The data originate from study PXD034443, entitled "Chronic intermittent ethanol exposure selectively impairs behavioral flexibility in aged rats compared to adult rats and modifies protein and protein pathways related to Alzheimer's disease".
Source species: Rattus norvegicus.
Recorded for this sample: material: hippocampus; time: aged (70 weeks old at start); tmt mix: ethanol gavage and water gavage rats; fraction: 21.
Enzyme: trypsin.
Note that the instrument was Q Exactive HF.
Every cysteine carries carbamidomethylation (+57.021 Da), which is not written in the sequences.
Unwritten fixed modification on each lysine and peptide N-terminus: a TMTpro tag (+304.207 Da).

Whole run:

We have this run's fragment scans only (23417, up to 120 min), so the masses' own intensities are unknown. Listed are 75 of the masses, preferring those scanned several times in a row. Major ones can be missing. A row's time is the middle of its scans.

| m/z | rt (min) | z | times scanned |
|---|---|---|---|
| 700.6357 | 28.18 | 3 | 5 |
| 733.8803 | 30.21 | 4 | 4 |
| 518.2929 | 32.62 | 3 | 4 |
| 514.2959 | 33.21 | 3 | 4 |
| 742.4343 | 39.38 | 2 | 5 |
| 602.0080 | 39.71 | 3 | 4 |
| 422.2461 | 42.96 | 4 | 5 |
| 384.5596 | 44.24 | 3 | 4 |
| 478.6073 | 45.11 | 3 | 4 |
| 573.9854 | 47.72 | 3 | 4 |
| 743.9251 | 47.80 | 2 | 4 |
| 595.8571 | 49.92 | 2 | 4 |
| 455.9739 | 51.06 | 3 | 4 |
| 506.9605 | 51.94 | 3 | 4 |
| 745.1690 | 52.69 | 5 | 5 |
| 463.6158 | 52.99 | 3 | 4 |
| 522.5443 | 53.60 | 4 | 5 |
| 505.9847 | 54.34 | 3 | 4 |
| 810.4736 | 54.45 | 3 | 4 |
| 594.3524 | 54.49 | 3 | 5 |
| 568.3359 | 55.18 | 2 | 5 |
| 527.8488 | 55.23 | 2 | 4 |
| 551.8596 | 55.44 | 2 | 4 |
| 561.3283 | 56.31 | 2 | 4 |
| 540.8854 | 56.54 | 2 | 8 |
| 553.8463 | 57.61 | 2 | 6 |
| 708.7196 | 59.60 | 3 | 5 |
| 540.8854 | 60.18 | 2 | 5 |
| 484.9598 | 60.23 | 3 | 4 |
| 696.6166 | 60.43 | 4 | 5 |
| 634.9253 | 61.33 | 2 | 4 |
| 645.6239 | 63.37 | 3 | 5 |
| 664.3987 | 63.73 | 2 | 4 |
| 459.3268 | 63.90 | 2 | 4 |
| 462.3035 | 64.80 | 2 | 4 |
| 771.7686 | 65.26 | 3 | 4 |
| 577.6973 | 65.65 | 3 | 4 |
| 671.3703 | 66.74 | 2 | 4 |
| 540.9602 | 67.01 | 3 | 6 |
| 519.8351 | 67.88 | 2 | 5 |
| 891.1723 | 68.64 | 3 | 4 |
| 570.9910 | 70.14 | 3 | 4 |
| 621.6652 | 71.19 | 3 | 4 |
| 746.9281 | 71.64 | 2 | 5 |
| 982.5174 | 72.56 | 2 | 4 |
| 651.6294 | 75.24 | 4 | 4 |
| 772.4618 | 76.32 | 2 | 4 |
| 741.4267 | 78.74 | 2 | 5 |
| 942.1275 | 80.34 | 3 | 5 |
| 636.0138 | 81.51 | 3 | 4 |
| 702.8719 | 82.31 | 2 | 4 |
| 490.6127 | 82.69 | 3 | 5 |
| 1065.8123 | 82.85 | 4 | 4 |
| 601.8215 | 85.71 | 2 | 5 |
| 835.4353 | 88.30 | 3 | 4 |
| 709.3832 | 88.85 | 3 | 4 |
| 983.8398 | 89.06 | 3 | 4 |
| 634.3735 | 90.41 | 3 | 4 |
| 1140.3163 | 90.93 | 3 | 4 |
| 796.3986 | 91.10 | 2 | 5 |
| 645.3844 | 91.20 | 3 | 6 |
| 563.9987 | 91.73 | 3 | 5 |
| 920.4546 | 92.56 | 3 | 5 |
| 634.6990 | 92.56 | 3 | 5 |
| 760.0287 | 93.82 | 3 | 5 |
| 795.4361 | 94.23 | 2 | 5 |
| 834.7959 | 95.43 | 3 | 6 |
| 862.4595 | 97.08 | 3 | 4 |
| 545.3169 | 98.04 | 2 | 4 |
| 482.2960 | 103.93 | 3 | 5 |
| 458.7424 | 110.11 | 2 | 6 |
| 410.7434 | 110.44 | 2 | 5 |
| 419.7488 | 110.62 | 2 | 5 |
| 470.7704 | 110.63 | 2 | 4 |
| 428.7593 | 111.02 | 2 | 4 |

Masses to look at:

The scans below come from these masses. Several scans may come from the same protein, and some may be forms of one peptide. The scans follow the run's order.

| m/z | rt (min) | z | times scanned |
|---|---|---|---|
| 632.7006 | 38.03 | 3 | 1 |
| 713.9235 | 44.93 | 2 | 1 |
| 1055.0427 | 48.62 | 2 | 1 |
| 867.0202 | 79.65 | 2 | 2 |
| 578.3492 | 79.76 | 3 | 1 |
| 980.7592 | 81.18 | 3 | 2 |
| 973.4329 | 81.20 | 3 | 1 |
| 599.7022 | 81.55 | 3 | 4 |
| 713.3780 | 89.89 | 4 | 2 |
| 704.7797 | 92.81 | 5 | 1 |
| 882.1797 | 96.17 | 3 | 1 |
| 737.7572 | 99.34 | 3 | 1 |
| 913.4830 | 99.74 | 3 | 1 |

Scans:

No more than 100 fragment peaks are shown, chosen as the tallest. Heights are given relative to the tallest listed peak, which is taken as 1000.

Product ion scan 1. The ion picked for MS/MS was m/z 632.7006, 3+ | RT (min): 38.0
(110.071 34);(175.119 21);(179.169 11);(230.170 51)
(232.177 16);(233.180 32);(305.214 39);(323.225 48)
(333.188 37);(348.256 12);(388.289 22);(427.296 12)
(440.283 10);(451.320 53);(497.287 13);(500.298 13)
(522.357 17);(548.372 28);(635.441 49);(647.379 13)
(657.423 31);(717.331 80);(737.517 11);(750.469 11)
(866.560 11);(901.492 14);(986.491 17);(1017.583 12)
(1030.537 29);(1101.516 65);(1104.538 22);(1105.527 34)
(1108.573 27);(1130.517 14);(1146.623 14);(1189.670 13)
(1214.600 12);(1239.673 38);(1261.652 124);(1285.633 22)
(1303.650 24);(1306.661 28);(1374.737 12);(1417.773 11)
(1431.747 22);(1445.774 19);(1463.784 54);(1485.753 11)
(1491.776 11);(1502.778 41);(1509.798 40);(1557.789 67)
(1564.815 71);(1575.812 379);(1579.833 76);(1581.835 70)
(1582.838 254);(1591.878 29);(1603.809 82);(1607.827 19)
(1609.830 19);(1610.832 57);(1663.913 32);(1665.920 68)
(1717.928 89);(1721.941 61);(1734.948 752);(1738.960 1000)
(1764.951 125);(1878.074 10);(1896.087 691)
ID: KEEEDLAK with a sodium ion in place of a proton (+21.982 Da); the site is not settled (prob. 0.40)
Peaks accounted for:
ion	m/z
y1	451.320
y2	522.357
y3	635.441
y4	750.469
y5	901.492
y6	1030.537
b1	737.517
b2	866.560
b4	1146.623
b5	1261.652
b6	1374.737
b7	1445.774
a7	1417.773
p	1896.087
tag ion	305.214

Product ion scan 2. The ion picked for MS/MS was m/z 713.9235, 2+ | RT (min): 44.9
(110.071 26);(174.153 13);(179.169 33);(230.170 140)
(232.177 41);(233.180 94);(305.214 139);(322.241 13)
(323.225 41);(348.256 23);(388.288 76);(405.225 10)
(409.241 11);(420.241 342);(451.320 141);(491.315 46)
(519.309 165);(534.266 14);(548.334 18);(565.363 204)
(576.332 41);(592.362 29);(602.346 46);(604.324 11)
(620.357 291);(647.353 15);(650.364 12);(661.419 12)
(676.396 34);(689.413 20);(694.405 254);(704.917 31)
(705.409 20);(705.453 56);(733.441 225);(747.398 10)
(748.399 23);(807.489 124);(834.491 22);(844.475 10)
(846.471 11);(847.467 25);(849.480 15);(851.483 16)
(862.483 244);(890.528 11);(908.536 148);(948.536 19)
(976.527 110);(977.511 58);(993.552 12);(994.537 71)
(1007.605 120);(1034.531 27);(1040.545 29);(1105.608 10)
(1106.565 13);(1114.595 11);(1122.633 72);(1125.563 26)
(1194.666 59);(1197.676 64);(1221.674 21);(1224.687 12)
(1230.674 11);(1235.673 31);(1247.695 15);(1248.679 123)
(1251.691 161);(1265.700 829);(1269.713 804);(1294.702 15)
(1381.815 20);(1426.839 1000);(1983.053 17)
ID: DVTIENK (prob. 0.99)
Peaks accounted for:
ion	m/z
y1	451.320
y2	565.363
y3	694.405
y4	807.489
y5	908.536
y6	1007.605
b1	420.241
b2	519.309
b3	620.357
b4	733.441
b5	862.483
b6	976.527
y2-NH3	548.334
y3-H2O	676.396
y5-H2O	890.528
b3-H2O	602.346
b5-H2O	844.475
a2	491.315
a3	592.362
a5	834.491
a6	948.536
p-H2O 2+	704.917
p-NH3 2+	705.409
p	1426.839
tag ion	305.214

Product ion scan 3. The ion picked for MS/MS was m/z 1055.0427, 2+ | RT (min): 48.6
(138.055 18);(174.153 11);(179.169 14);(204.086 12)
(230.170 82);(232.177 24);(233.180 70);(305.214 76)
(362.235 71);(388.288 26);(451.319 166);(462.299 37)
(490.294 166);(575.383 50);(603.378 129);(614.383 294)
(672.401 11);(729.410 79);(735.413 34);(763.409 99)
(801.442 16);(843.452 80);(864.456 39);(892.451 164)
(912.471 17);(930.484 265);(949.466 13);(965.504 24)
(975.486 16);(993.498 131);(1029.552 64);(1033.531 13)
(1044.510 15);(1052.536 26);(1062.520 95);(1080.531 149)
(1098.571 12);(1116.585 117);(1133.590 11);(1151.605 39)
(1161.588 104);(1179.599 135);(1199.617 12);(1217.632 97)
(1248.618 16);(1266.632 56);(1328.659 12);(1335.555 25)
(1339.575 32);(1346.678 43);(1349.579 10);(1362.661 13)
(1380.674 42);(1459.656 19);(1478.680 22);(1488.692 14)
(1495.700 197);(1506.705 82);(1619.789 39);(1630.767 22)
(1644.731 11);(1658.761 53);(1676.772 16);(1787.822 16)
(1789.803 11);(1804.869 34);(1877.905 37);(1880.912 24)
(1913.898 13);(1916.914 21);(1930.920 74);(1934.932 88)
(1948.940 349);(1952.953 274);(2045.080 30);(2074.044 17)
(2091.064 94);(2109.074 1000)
ID: GQLCETSVSNDYK (prob. 0.99)
Peaks accounted for:
ion	m/z
y1	451.319
y2	614.383
y3	729.410
y4	843.452
y5	930.484
y6	1029.552
y7	1116.585
y8	1217.632
y9	1346.678
y10	1506.705
y11	1619.789
b1	362.235
b2	490.294
b3	603.378
b4	763.409
b5	892.451
b6	993.498
b7	1080.531
b8	1179.599
b9	1266.632
b10	1380.674
b11	1495.700
b12	1658.761
y5-H2O	912.471
y7-H2O	1098.571
y8-H2O	1199.617
y9-H2O	1328.659
y10-H2O	1488.692
b6-H2O	975.486
b7-H2O	1062.520
b8-H2O	1161.588
b9-H2O	1248.618
b10-H2O	1362.661
b11-NH3	1478.680
a2	462.299
a3	575.383
a4	735.413
a5	864.456
a6	965.504
a7	1052.536
a8	1151.605
a12	1630.767
p	2109.074
tag ion	305.214

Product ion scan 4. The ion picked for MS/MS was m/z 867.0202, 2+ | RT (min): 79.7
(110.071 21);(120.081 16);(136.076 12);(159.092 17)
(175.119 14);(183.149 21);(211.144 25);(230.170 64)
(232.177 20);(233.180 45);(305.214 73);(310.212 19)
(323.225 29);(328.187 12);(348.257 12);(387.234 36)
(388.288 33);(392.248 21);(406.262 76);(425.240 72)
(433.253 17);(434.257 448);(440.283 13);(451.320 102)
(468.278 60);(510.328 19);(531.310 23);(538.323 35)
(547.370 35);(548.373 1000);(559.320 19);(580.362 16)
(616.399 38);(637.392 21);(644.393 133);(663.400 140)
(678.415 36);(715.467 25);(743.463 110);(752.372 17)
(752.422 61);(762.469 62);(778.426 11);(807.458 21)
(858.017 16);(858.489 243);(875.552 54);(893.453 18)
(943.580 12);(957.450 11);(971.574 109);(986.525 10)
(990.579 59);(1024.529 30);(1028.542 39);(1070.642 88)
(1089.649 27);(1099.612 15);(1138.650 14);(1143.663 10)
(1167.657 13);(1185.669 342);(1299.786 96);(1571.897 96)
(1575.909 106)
ID: EPLVDIVDPK (prob. 0.99)
Peaks accounted for:
ion	m/z
y1	451.320
y2	548.373
y3	663.400
y4	762.469
y5	875.552
y6	990.579
y7	1089.649
y9	1299.786
b1	434.257
b2	531.310
b3	644.393
b4	743.463
b5	858.489
b6	971.574
b7	1070.642
b8	1185.669
b8-H2O	1167.657
a1	406.262
a3	616.399
a4	715.467
a6	943.580
p-H2O 2+	858.017
internal-PL-CO	183.149
internal-PL	211.144
internal-PLV	310.212
internal-LVD	328.187
internal-PLVD	425.240
internal-PLVDI	538.323
internal-PLVDIV	637.392
tag ion	305.214

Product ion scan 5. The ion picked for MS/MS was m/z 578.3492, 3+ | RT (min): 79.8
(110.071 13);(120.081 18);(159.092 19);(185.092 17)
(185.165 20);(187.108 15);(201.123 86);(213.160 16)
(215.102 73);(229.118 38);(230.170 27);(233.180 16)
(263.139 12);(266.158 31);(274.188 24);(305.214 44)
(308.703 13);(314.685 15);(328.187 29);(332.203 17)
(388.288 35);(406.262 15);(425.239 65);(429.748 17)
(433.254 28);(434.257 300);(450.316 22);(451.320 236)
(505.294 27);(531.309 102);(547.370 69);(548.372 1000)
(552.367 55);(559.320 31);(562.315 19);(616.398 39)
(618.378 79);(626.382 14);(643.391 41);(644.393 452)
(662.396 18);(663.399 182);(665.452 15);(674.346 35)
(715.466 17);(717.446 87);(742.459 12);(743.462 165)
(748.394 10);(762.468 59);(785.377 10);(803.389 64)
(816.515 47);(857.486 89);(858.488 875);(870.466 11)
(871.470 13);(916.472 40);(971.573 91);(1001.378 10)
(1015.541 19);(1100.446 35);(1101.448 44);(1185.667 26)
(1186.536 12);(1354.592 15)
The same neutral mass as scan 4, at another charge and at about the same time. Recurring here: scan 4's b4, b5, b6, b8, y1, y2, y3 and y4.
ID: EPLVDIVDPK (prob. 0.99)
Peaks accounted for:
ion	m/z
y1	451.320
y2	548.372
y3	663.399
y3 2+	332.203
y4	762.468
b1	434.257
b2	531.309
b3	644.393
b4	743.462
b5	858.488
b6	971.573
b8	1185.667
b3-H2O	626.382
a1	406.262
a3	616.398
a4	715.466
internal-LV-CO	185.165
internal-VD-CO	187.108
internal-DI-CO	201.123
internal-LV	213.160
internal-VD	215.102
internal-DI	229.118
internal-LVD	328.187
internal-PLVD	425.239
tag ion	305.214

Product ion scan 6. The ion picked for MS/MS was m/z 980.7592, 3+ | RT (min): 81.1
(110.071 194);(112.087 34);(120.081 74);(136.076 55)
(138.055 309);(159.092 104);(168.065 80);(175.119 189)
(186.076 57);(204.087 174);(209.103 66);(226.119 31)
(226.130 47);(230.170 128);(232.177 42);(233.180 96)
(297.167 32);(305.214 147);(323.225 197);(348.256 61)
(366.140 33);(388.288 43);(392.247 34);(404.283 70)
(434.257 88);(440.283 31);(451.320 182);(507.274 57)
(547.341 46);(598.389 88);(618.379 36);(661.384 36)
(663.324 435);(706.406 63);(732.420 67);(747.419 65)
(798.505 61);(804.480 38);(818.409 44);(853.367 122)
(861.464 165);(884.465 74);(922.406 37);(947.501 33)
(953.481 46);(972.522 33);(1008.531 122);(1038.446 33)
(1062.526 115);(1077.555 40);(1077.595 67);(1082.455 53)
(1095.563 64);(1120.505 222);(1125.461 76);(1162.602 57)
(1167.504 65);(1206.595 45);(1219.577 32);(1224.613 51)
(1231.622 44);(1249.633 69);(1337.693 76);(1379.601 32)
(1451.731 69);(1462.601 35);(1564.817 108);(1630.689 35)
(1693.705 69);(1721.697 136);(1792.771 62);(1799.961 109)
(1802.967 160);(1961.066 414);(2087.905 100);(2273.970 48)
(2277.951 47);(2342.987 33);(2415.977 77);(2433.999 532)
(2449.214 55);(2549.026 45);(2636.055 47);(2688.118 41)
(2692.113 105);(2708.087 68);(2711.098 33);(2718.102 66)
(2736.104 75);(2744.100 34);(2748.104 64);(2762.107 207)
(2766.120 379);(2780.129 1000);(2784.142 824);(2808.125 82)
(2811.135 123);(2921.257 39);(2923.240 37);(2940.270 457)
ID: unassigned

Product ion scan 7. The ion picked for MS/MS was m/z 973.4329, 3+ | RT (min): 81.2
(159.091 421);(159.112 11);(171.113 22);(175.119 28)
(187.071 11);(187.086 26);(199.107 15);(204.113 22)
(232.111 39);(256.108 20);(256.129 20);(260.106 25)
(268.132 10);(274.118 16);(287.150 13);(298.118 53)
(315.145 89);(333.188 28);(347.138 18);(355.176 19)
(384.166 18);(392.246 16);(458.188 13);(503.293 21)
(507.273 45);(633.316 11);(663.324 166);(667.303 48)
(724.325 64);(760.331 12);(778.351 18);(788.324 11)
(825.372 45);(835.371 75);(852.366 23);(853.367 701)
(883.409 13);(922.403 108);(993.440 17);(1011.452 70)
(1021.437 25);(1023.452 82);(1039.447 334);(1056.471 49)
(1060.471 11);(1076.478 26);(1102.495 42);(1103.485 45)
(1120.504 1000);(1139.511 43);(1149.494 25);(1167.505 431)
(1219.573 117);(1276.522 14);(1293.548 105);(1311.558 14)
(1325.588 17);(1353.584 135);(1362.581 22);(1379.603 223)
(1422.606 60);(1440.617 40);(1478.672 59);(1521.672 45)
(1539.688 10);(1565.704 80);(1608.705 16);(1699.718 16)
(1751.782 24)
ID: SDCGEWQWSVCVPTSGDCGLGTR (prob. 0.99)
Peaks accounted for:
ion	m/z
y1	175.119
y3	333.188
y5	503.293
y6	663.324
y7	778.351
y8	835.371
y9	922.403
y10	1023.452
y11	1120.504
y12	1219.573
y13	1379.603
y14	1478.672
y15	1565.704
y16	1751.782
b1	392.246
b2	507.273
b3	667.303
b4	724.325
b5	853.367
b6	1039.447
b7	1167.505
b8	1353.584
b9	1440.617
b10	1539.688
b11	1699.718
y11-H2O	1102.495
y11-NH3	1103.485
y13-NH3	1362.581
b6-H2O	1021.437
b7-H2O	1149.494
b9-H2O	1422.606
b10-H2O	1521.672
a5	825.372
a6	1011.452
a7	1139.511
a8	1325.588
internal-GL	171.113
internal-GE	187.071
internal-PT	199.107
internal-VC-CO	232.111
internal-WS-H2O	256.108
internal-VC	260.106
internal-WS	274.118
internal-WQ-CO	287.150
internal-WQ	315.145
internal-SVC	347.138
internal-PTSGD	458.188
immonium W	159.091

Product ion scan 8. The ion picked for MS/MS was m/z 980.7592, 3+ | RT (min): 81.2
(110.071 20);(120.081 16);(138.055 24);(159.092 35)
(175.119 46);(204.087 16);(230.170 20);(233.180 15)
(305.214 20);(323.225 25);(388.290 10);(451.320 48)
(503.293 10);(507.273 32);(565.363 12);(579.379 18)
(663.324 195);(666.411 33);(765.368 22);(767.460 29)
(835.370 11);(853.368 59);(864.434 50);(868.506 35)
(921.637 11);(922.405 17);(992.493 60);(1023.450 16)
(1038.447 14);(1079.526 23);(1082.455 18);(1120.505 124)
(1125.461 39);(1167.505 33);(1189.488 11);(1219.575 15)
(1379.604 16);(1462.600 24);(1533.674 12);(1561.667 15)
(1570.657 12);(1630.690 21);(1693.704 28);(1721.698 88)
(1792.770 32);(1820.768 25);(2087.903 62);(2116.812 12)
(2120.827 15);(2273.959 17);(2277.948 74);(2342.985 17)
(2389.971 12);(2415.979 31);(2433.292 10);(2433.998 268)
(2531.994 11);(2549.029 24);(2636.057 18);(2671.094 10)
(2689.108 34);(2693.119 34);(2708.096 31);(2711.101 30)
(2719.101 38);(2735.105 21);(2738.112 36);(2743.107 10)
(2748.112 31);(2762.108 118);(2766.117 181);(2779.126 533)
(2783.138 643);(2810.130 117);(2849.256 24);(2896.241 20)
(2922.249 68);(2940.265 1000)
Relative to scan 7, this peptide measures about 21.98 Da heavier. Recurring here: that scan's y5, y6, y8, y9, y10, y11, y12 and y13. Shifted by that mass: that scan's b7 to 1189.488, b9 to 1462.600, b10 to 1561.667, b11 to 1721.698.
ID: SDCGEWQWSVCVPTSGDCGLGTR and a sodium ion in place of a proton (+21.982 Da), position not fixed by the fragments (prob. 0.90)
Peaks accounted for:
ion	m/z
y1	175.119
y5	503.293
y6	663.324
y8	835.370
y9	922.405
y10	1023.450
y11	1120.505
y12	1219.575
y13	1379.604
y20	2273.959
y21	2433.998
y22	2549.029
b2	507.273
b7	1189.488
b9	1462.600
b10	1561.667
b11	1721.698
b12	1820.768
b17	2277.948
y21-H2O	2415.979
y22-NH3	2531.994
b15-H2O	2087.903
a10	1533.674
a11	1693.704
a12	1792.770
p	2940.265
immonium W	159.092
tag ion	305.214

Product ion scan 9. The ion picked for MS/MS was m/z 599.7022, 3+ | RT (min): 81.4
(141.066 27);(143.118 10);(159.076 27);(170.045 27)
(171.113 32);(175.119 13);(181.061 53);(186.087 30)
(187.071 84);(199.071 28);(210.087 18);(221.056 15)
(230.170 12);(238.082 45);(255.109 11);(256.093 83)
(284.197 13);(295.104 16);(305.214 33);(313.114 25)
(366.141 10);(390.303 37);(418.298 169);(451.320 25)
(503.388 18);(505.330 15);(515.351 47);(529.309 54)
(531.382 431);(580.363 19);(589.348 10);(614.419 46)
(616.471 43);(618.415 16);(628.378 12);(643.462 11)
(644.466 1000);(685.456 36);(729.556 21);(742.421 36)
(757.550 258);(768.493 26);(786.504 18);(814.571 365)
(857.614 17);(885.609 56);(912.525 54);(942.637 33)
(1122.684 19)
ID: PLVATVGLNVPASVR (prob. 0.90)
Peaks accounted for:
ion	m/z
y1	175.119
y5	529.309
y6	628.378
y7	742.421
y9	912.525
b2	515.351
b3	614.419
b4	685.456
b5	786.504
b5-H2O	768.493
tag ion	305.214

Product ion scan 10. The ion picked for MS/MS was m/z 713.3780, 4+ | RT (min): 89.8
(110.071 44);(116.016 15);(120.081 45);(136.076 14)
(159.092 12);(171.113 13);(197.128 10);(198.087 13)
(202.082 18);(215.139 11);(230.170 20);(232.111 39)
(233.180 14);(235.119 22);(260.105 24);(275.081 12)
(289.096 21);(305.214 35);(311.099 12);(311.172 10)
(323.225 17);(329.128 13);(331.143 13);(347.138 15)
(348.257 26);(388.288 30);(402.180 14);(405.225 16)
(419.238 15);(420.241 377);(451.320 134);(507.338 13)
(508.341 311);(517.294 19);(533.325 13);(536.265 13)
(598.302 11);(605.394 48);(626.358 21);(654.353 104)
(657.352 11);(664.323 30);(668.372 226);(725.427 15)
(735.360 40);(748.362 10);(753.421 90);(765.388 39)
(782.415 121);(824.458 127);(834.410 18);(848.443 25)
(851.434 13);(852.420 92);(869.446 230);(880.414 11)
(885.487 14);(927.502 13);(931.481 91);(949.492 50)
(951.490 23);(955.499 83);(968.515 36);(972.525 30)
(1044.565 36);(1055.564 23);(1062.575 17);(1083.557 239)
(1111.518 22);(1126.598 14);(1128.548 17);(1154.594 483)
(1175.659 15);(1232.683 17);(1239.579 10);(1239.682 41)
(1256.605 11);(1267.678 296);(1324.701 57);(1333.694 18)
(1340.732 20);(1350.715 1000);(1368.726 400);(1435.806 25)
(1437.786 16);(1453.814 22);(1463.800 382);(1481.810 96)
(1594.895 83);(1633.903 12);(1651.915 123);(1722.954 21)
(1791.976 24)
ID: DPHVAMQALTLLGACVSNCGK (prob. 0.99)
Peaks accounted for:
ion	m/z
y1	451.320
y2	508.341
y3	668.372
y4	782.415
y5	869.446
y6	968.515
y7	1128.548
y9	1256.605
b1	420.241
b2	517.294
b3	654.353
b4	753.421
b5	824.458
b6	955.499
b7	1083.557
b8	1154.594
b9	1267.678
b10	1368.726
b11	1481.810
b12	1594.895
b13	1651.915
b14	1722.954
y4-NH3	765.388
y5-H2O	851.434
y5-NH3	852.420
y6-NH3	951.490
y7-NH3	1111.518
y9-NH3	1239.579
b10-H2O	1350.715
b11-H2O	1463.800
b13-H2O	1633.903
a3	626.358
a4	725.427
a6	927.502
a7	1055.564
a8	1126.598
a9	1239.682
a10	1340.732
a11	1453.814
internal-VA	171.113
internal-LT-H2O	197.128
internal-SN	202.082
internal-LT	215.139
internal-MQ-CO	232.111
internal-PH	235.119
internal-MQ	260.105
internal-NC	275.081
internal-GAC	289.096
internal-CVS-H2O	329.128
internal-AMQ	331.143
internal-CVS	347.138
internal-AMQA	402.180
internal-PHVA	405.225
internal-PHVAM	536.265
internal-PHVAMQ	664.323
immonium H	110.071
tag ion	305.214

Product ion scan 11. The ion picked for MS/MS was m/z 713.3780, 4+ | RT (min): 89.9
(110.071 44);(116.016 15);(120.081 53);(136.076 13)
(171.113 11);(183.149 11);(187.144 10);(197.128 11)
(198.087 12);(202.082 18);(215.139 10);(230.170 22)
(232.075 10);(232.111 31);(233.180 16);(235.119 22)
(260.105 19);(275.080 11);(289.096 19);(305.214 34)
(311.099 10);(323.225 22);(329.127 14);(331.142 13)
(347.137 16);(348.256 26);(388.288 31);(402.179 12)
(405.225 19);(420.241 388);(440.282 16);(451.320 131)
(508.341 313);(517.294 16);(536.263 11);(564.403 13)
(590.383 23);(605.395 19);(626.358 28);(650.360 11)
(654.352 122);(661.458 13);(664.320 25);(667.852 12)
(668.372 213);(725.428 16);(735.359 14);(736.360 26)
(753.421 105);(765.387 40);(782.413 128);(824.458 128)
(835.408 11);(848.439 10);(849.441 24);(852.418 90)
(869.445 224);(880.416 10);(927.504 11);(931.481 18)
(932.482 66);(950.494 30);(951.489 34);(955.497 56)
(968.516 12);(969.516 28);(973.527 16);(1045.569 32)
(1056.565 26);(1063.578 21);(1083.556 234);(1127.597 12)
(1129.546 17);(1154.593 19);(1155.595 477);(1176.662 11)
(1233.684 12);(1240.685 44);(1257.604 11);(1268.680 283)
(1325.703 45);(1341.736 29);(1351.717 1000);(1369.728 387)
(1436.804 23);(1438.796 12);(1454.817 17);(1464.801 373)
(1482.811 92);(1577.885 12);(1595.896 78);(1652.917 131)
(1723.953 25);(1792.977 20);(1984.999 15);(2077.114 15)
The same precursor as scan 10 and at about the same time. The peaks in common include scan 10's b7, b8, y1, y2, y3, y4, y5 and y6.
ID: DPHVAMQALTLLGACVSNCGK (prob. 0.99)
Peaks accounted for:
ion	m/z
y1	451.320
y2	508.341
y3	668.372
y4	782.413
y5	869.445
y6	968.516
b1	420.241
b2	517.294
b3	654.352
b4	753.421
b5	824.458
b6	955.497
b7	1083.556
b8	1154.593
y3-H2O	650.360
y4-NH3	765.387
y5-NH3	852.418
y6-NH3	951.489
a3	626.358
a4	725.428
a6	927.504
internal-VA	171.113
internal-LT-CO	187.144
internal-LT-H2O	197.128
internal-SN	202.082
internal-LT	215.139
internal-AC	232.075
internal-MQ-CO	232.111
internal-PH	235.119
internal-MQ	260.105
internal-NC	275.080
internal-GAC	289.096
internal-CVS-H2O	329.127
internal-AMQ	331.142
internal-CVS	347.137
internal-AMQA	402.179
internal-PHVA	405.225
internal-PHVAM	536.263
internal-PHVAMQ	664.320
immonium H	110.071
tag ion	305.214

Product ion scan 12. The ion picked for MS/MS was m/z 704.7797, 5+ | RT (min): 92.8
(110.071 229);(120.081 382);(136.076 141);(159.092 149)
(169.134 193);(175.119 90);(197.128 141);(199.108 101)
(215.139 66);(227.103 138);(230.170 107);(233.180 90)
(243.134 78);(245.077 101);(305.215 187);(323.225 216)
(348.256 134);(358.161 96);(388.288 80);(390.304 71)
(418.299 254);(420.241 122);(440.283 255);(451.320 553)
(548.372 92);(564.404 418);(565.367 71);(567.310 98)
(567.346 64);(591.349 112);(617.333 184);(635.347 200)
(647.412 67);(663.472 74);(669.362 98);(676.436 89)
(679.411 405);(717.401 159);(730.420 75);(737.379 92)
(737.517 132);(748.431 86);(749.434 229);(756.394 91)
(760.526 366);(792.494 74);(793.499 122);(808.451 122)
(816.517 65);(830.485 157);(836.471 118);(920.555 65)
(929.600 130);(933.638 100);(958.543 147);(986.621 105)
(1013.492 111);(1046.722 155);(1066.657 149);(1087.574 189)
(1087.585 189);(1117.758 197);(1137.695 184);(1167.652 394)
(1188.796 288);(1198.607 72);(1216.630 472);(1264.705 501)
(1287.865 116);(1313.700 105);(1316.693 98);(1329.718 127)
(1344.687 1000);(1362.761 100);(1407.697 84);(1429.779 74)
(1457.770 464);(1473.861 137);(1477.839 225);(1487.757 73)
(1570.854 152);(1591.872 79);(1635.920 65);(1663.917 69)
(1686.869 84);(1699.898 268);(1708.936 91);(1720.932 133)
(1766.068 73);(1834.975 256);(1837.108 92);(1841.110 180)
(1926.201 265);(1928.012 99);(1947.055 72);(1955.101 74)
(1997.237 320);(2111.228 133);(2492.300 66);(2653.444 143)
ID: QHFIQEEQILEIDCTMLTPEPVLK (prob. 0.99)
Peaks accounted for:
ion	m/z
y1	451.320
y2	564.404
y3	663.472
y4	760.526
y6	986.621
b3	717.401
b4	830.485
b5	958.543
b6	1087.585
b7	1216.630
b8	1344.687
b9	1457.770
b10	1570.854
b11	1699.898
b13	1928.012
b7-H2O	1198.607
a8	1316.693
a9	1429.779
internal-EID	358.161
immonium H	110.071
immonium F	120.081
tag ion	305.215

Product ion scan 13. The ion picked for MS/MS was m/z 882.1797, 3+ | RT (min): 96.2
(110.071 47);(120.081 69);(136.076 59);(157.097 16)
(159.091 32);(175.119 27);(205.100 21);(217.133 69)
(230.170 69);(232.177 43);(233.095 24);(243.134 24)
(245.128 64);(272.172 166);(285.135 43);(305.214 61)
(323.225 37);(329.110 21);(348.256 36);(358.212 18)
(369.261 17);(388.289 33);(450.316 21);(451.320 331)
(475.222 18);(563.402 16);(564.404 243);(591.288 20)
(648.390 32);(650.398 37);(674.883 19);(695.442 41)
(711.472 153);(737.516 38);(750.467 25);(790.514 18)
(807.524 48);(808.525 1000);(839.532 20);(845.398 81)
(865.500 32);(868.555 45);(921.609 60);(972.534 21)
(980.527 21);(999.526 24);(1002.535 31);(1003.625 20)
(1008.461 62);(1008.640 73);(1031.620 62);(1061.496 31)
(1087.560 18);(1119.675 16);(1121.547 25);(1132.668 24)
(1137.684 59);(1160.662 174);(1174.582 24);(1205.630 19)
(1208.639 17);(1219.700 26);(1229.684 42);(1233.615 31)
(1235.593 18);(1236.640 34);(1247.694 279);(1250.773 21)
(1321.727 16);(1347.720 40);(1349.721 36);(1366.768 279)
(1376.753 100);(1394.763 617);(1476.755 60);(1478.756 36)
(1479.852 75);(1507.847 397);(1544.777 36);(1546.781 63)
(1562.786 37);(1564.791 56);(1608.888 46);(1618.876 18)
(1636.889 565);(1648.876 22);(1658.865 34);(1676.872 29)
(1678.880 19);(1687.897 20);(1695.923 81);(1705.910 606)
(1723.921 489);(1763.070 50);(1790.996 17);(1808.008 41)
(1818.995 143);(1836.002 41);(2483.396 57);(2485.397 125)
ID: KMYESFIESLPFLK (prob. 0.99)
Peaks accounted for:
ion	m/z
y1	451.320
y2	564.404
y3	711.472
y4	808.525
y5	921.609
y6	1008.640
y7	1137.684
y8	1250.773
b1	737.516
b1 2+	369.261
b2	868.555
b3	1031.620
b4	1160.662
b5	1247.694
b6	1394.763
b7	1507.847
b8	1636.889
b9	1723.921
y4-H2O	790.514
y7-H2O	1119.675
b5-H2O	1229.684
b6-H2O	1376.753
b8-H2O	1618.876
b9-H2O	1705.910
b10-H2O	1818.995
a3	1003.625
a4	1132.668
a5	1219.700
a6	1366.768
a7	1479.852
a8	1608.888
a9	1695.923
internal-PF-CO	217.133
internal-IE	243.134
internal-PF	245.128
internal-LPF	358.212
immonium F	120.081
immonium Y	136.076
tag ion	305.214

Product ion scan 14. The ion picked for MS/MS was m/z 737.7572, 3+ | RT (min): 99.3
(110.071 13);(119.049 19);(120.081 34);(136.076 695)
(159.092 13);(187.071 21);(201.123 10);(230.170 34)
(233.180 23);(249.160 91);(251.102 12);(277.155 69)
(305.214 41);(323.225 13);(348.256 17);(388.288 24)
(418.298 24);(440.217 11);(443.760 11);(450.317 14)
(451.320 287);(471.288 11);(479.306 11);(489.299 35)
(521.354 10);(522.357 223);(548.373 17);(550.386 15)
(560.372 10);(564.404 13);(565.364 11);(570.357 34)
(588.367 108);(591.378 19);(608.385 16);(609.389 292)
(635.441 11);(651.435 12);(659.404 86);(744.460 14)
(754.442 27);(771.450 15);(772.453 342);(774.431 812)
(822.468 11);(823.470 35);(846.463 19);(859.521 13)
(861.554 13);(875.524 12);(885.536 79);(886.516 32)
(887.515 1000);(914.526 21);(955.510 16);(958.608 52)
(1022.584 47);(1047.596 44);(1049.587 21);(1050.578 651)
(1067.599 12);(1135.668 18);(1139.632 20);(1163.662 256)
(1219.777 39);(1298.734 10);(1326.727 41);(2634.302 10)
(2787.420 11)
ID: PSVADLYLYLYSAK (prob. 0.99)
Peaks accounted for:
ion	m/z
y1	451.320
y2	522.357
y3	609.389
y4	772.453
y5	885.536
b2	489.299
b3	588.367
b4	659.404
b5	774.431
b6	887.515
b7	1050.578
b8	1163.662
b9	1326.727
y3-H2O	591.378
y4-H2O	754.442
b2-H2O	471.288
b3-H2O	570.357
a3	560.372
a6	859.521
a7	1022.584
a8	1135.668
a9	1298.734
internal-AD	187.071
internal-LY-CO	249.160
internal-YS	251.102
internal-LY	277.155
internal-YLY	440.217
immonium Y	136.076
tag ion	305.214

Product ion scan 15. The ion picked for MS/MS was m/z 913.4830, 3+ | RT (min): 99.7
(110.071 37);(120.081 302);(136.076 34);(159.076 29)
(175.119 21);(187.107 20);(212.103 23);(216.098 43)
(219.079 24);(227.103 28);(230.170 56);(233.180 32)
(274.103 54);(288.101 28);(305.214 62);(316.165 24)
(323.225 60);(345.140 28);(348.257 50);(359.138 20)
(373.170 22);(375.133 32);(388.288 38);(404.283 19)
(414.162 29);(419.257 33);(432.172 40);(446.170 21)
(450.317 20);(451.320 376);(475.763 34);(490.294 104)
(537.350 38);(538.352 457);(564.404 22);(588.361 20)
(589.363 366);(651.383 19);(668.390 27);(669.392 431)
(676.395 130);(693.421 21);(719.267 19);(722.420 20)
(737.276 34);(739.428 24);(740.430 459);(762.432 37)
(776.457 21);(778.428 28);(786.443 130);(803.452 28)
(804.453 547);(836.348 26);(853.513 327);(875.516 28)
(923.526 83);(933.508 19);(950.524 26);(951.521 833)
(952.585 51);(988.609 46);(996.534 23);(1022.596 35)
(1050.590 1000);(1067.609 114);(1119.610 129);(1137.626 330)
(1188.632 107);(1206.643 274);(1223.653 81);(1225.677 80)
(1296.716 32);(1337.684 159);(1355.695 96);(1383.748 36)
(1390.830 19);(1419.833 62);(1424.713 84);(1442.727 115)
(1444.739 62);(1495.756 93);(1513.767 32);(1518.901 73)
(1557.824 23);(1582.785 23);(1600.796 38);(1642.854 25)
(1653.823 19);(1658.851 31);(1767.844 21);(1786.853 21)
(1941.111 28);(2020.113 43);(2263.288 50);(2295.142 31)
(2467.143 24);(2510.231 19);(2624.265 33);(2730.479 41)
ID: NAVSQFVSSMSASADVLAMSK (prob. 0.99)
Peaks accounted for:
ion	m/z
y1	451.320
y2	538.352
y3	669.392
y4	740.430
y5	853.513
y6	952.585
y7	1067.609
y9	1225.677
y10	1296.716
y11	1383.748
b1	419.257
b2	490.294
b3	589.363
b4	676.395
b5	804.453
b6	951.521
b7	1050.590
b8	1137.626
b10	1355.695
b11	1442.727
b12	1513.767
b13	1600.796
b15	1786.853
y3-H2O	651.383
y4-H2O	722.420
b5-H2O	786.443
b6-H2O	933.508
b8-H2O	1119.610
b9-H2O	1206.643
b10-H2O	1337.684
b11-H2O	1424.713
b12-H2O	1495.756
b13-H2O	1582.785
b14-H2O	1653.823
a5	776.457
a6	923.526
a7	1022.596
internal-SA	159.076
internal-VS	187.107
internal-SQ	216.098
internal-SM	219.079
internal-SAD	274.103
internal-ASAD	345.140
internal-SADV	373.170
immonium F	120.081
tag ion	305.214

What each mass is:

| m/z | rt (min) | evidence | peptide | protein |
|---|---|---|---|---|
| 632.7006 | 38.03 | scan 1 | KEEEDLAK + a sodium ion in place of a proton (+21.982 Da) (site open) (only a guess) | Stam, if the peptide is right |
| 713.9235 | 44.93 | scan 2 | DVTIENK | Sestd1 |
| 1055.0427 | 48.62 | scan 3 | GQLCETSVSNDYK | Prmt8 |
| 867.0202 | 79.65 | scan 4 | EPLVDIVDPK | Prmt8 |
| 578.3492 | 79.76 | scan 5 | EPLVDIVDPK | Prmt8 |
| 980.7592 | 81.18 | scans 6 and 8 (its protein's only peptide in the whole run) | SDCGEWQWSVCVPTSGDCGLGTR plus a sodium ion in place of a proton (+21.982 Da), site not determined | Ptn (rests on one peptide) |
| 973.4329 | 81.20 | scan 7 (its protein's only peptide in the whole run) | SDCGEWQWSVCVPTSGDCGLGTR | Ptn (rests on one peptide) |
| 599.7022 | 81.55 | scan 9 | PLVATVGLNVPASVR | Uqcrfs1 |
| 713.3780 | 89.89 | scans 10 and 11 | DPHVAMQALTLLGACVSNCGK | Stam |
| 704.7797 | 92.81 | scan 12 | QHFIQEEQILEIDCTMLTPEPVLK | Gars1 |
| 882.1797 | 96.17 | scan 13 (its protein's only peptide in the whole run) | KMYESFIESLPFLK | Prkar2b (rests on one peptide) |
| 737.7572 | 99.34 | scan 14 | PSVADLYLYLYSAK | Gars1 |
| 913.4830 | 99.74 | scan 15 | NAVSQFVSSMSASADVLAMSK | Uqcrfs1 |

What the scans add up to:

- Scans 3, 4 and 5: 2 peptides of Protein arginine methyltransferase 8 (Prmt8, A0ABK0M8P3). These scans cover residues 257-266 and 380-392 of its 394 residues.
- Scans 9 and 15: 2 peptides of Cytochrome b-c1 complex subunit Rieske, mitochondrial (Uqcrfs1, P20788). These scans cover residues 63-77 and 131-151 of its 274 residues.
- Scans 12 and 14: 2 peptides of Glycine--tRNA ligase (Gars1, Q5I0G4). These scans cover residues 156-179 and 355-368 of its 728 residues.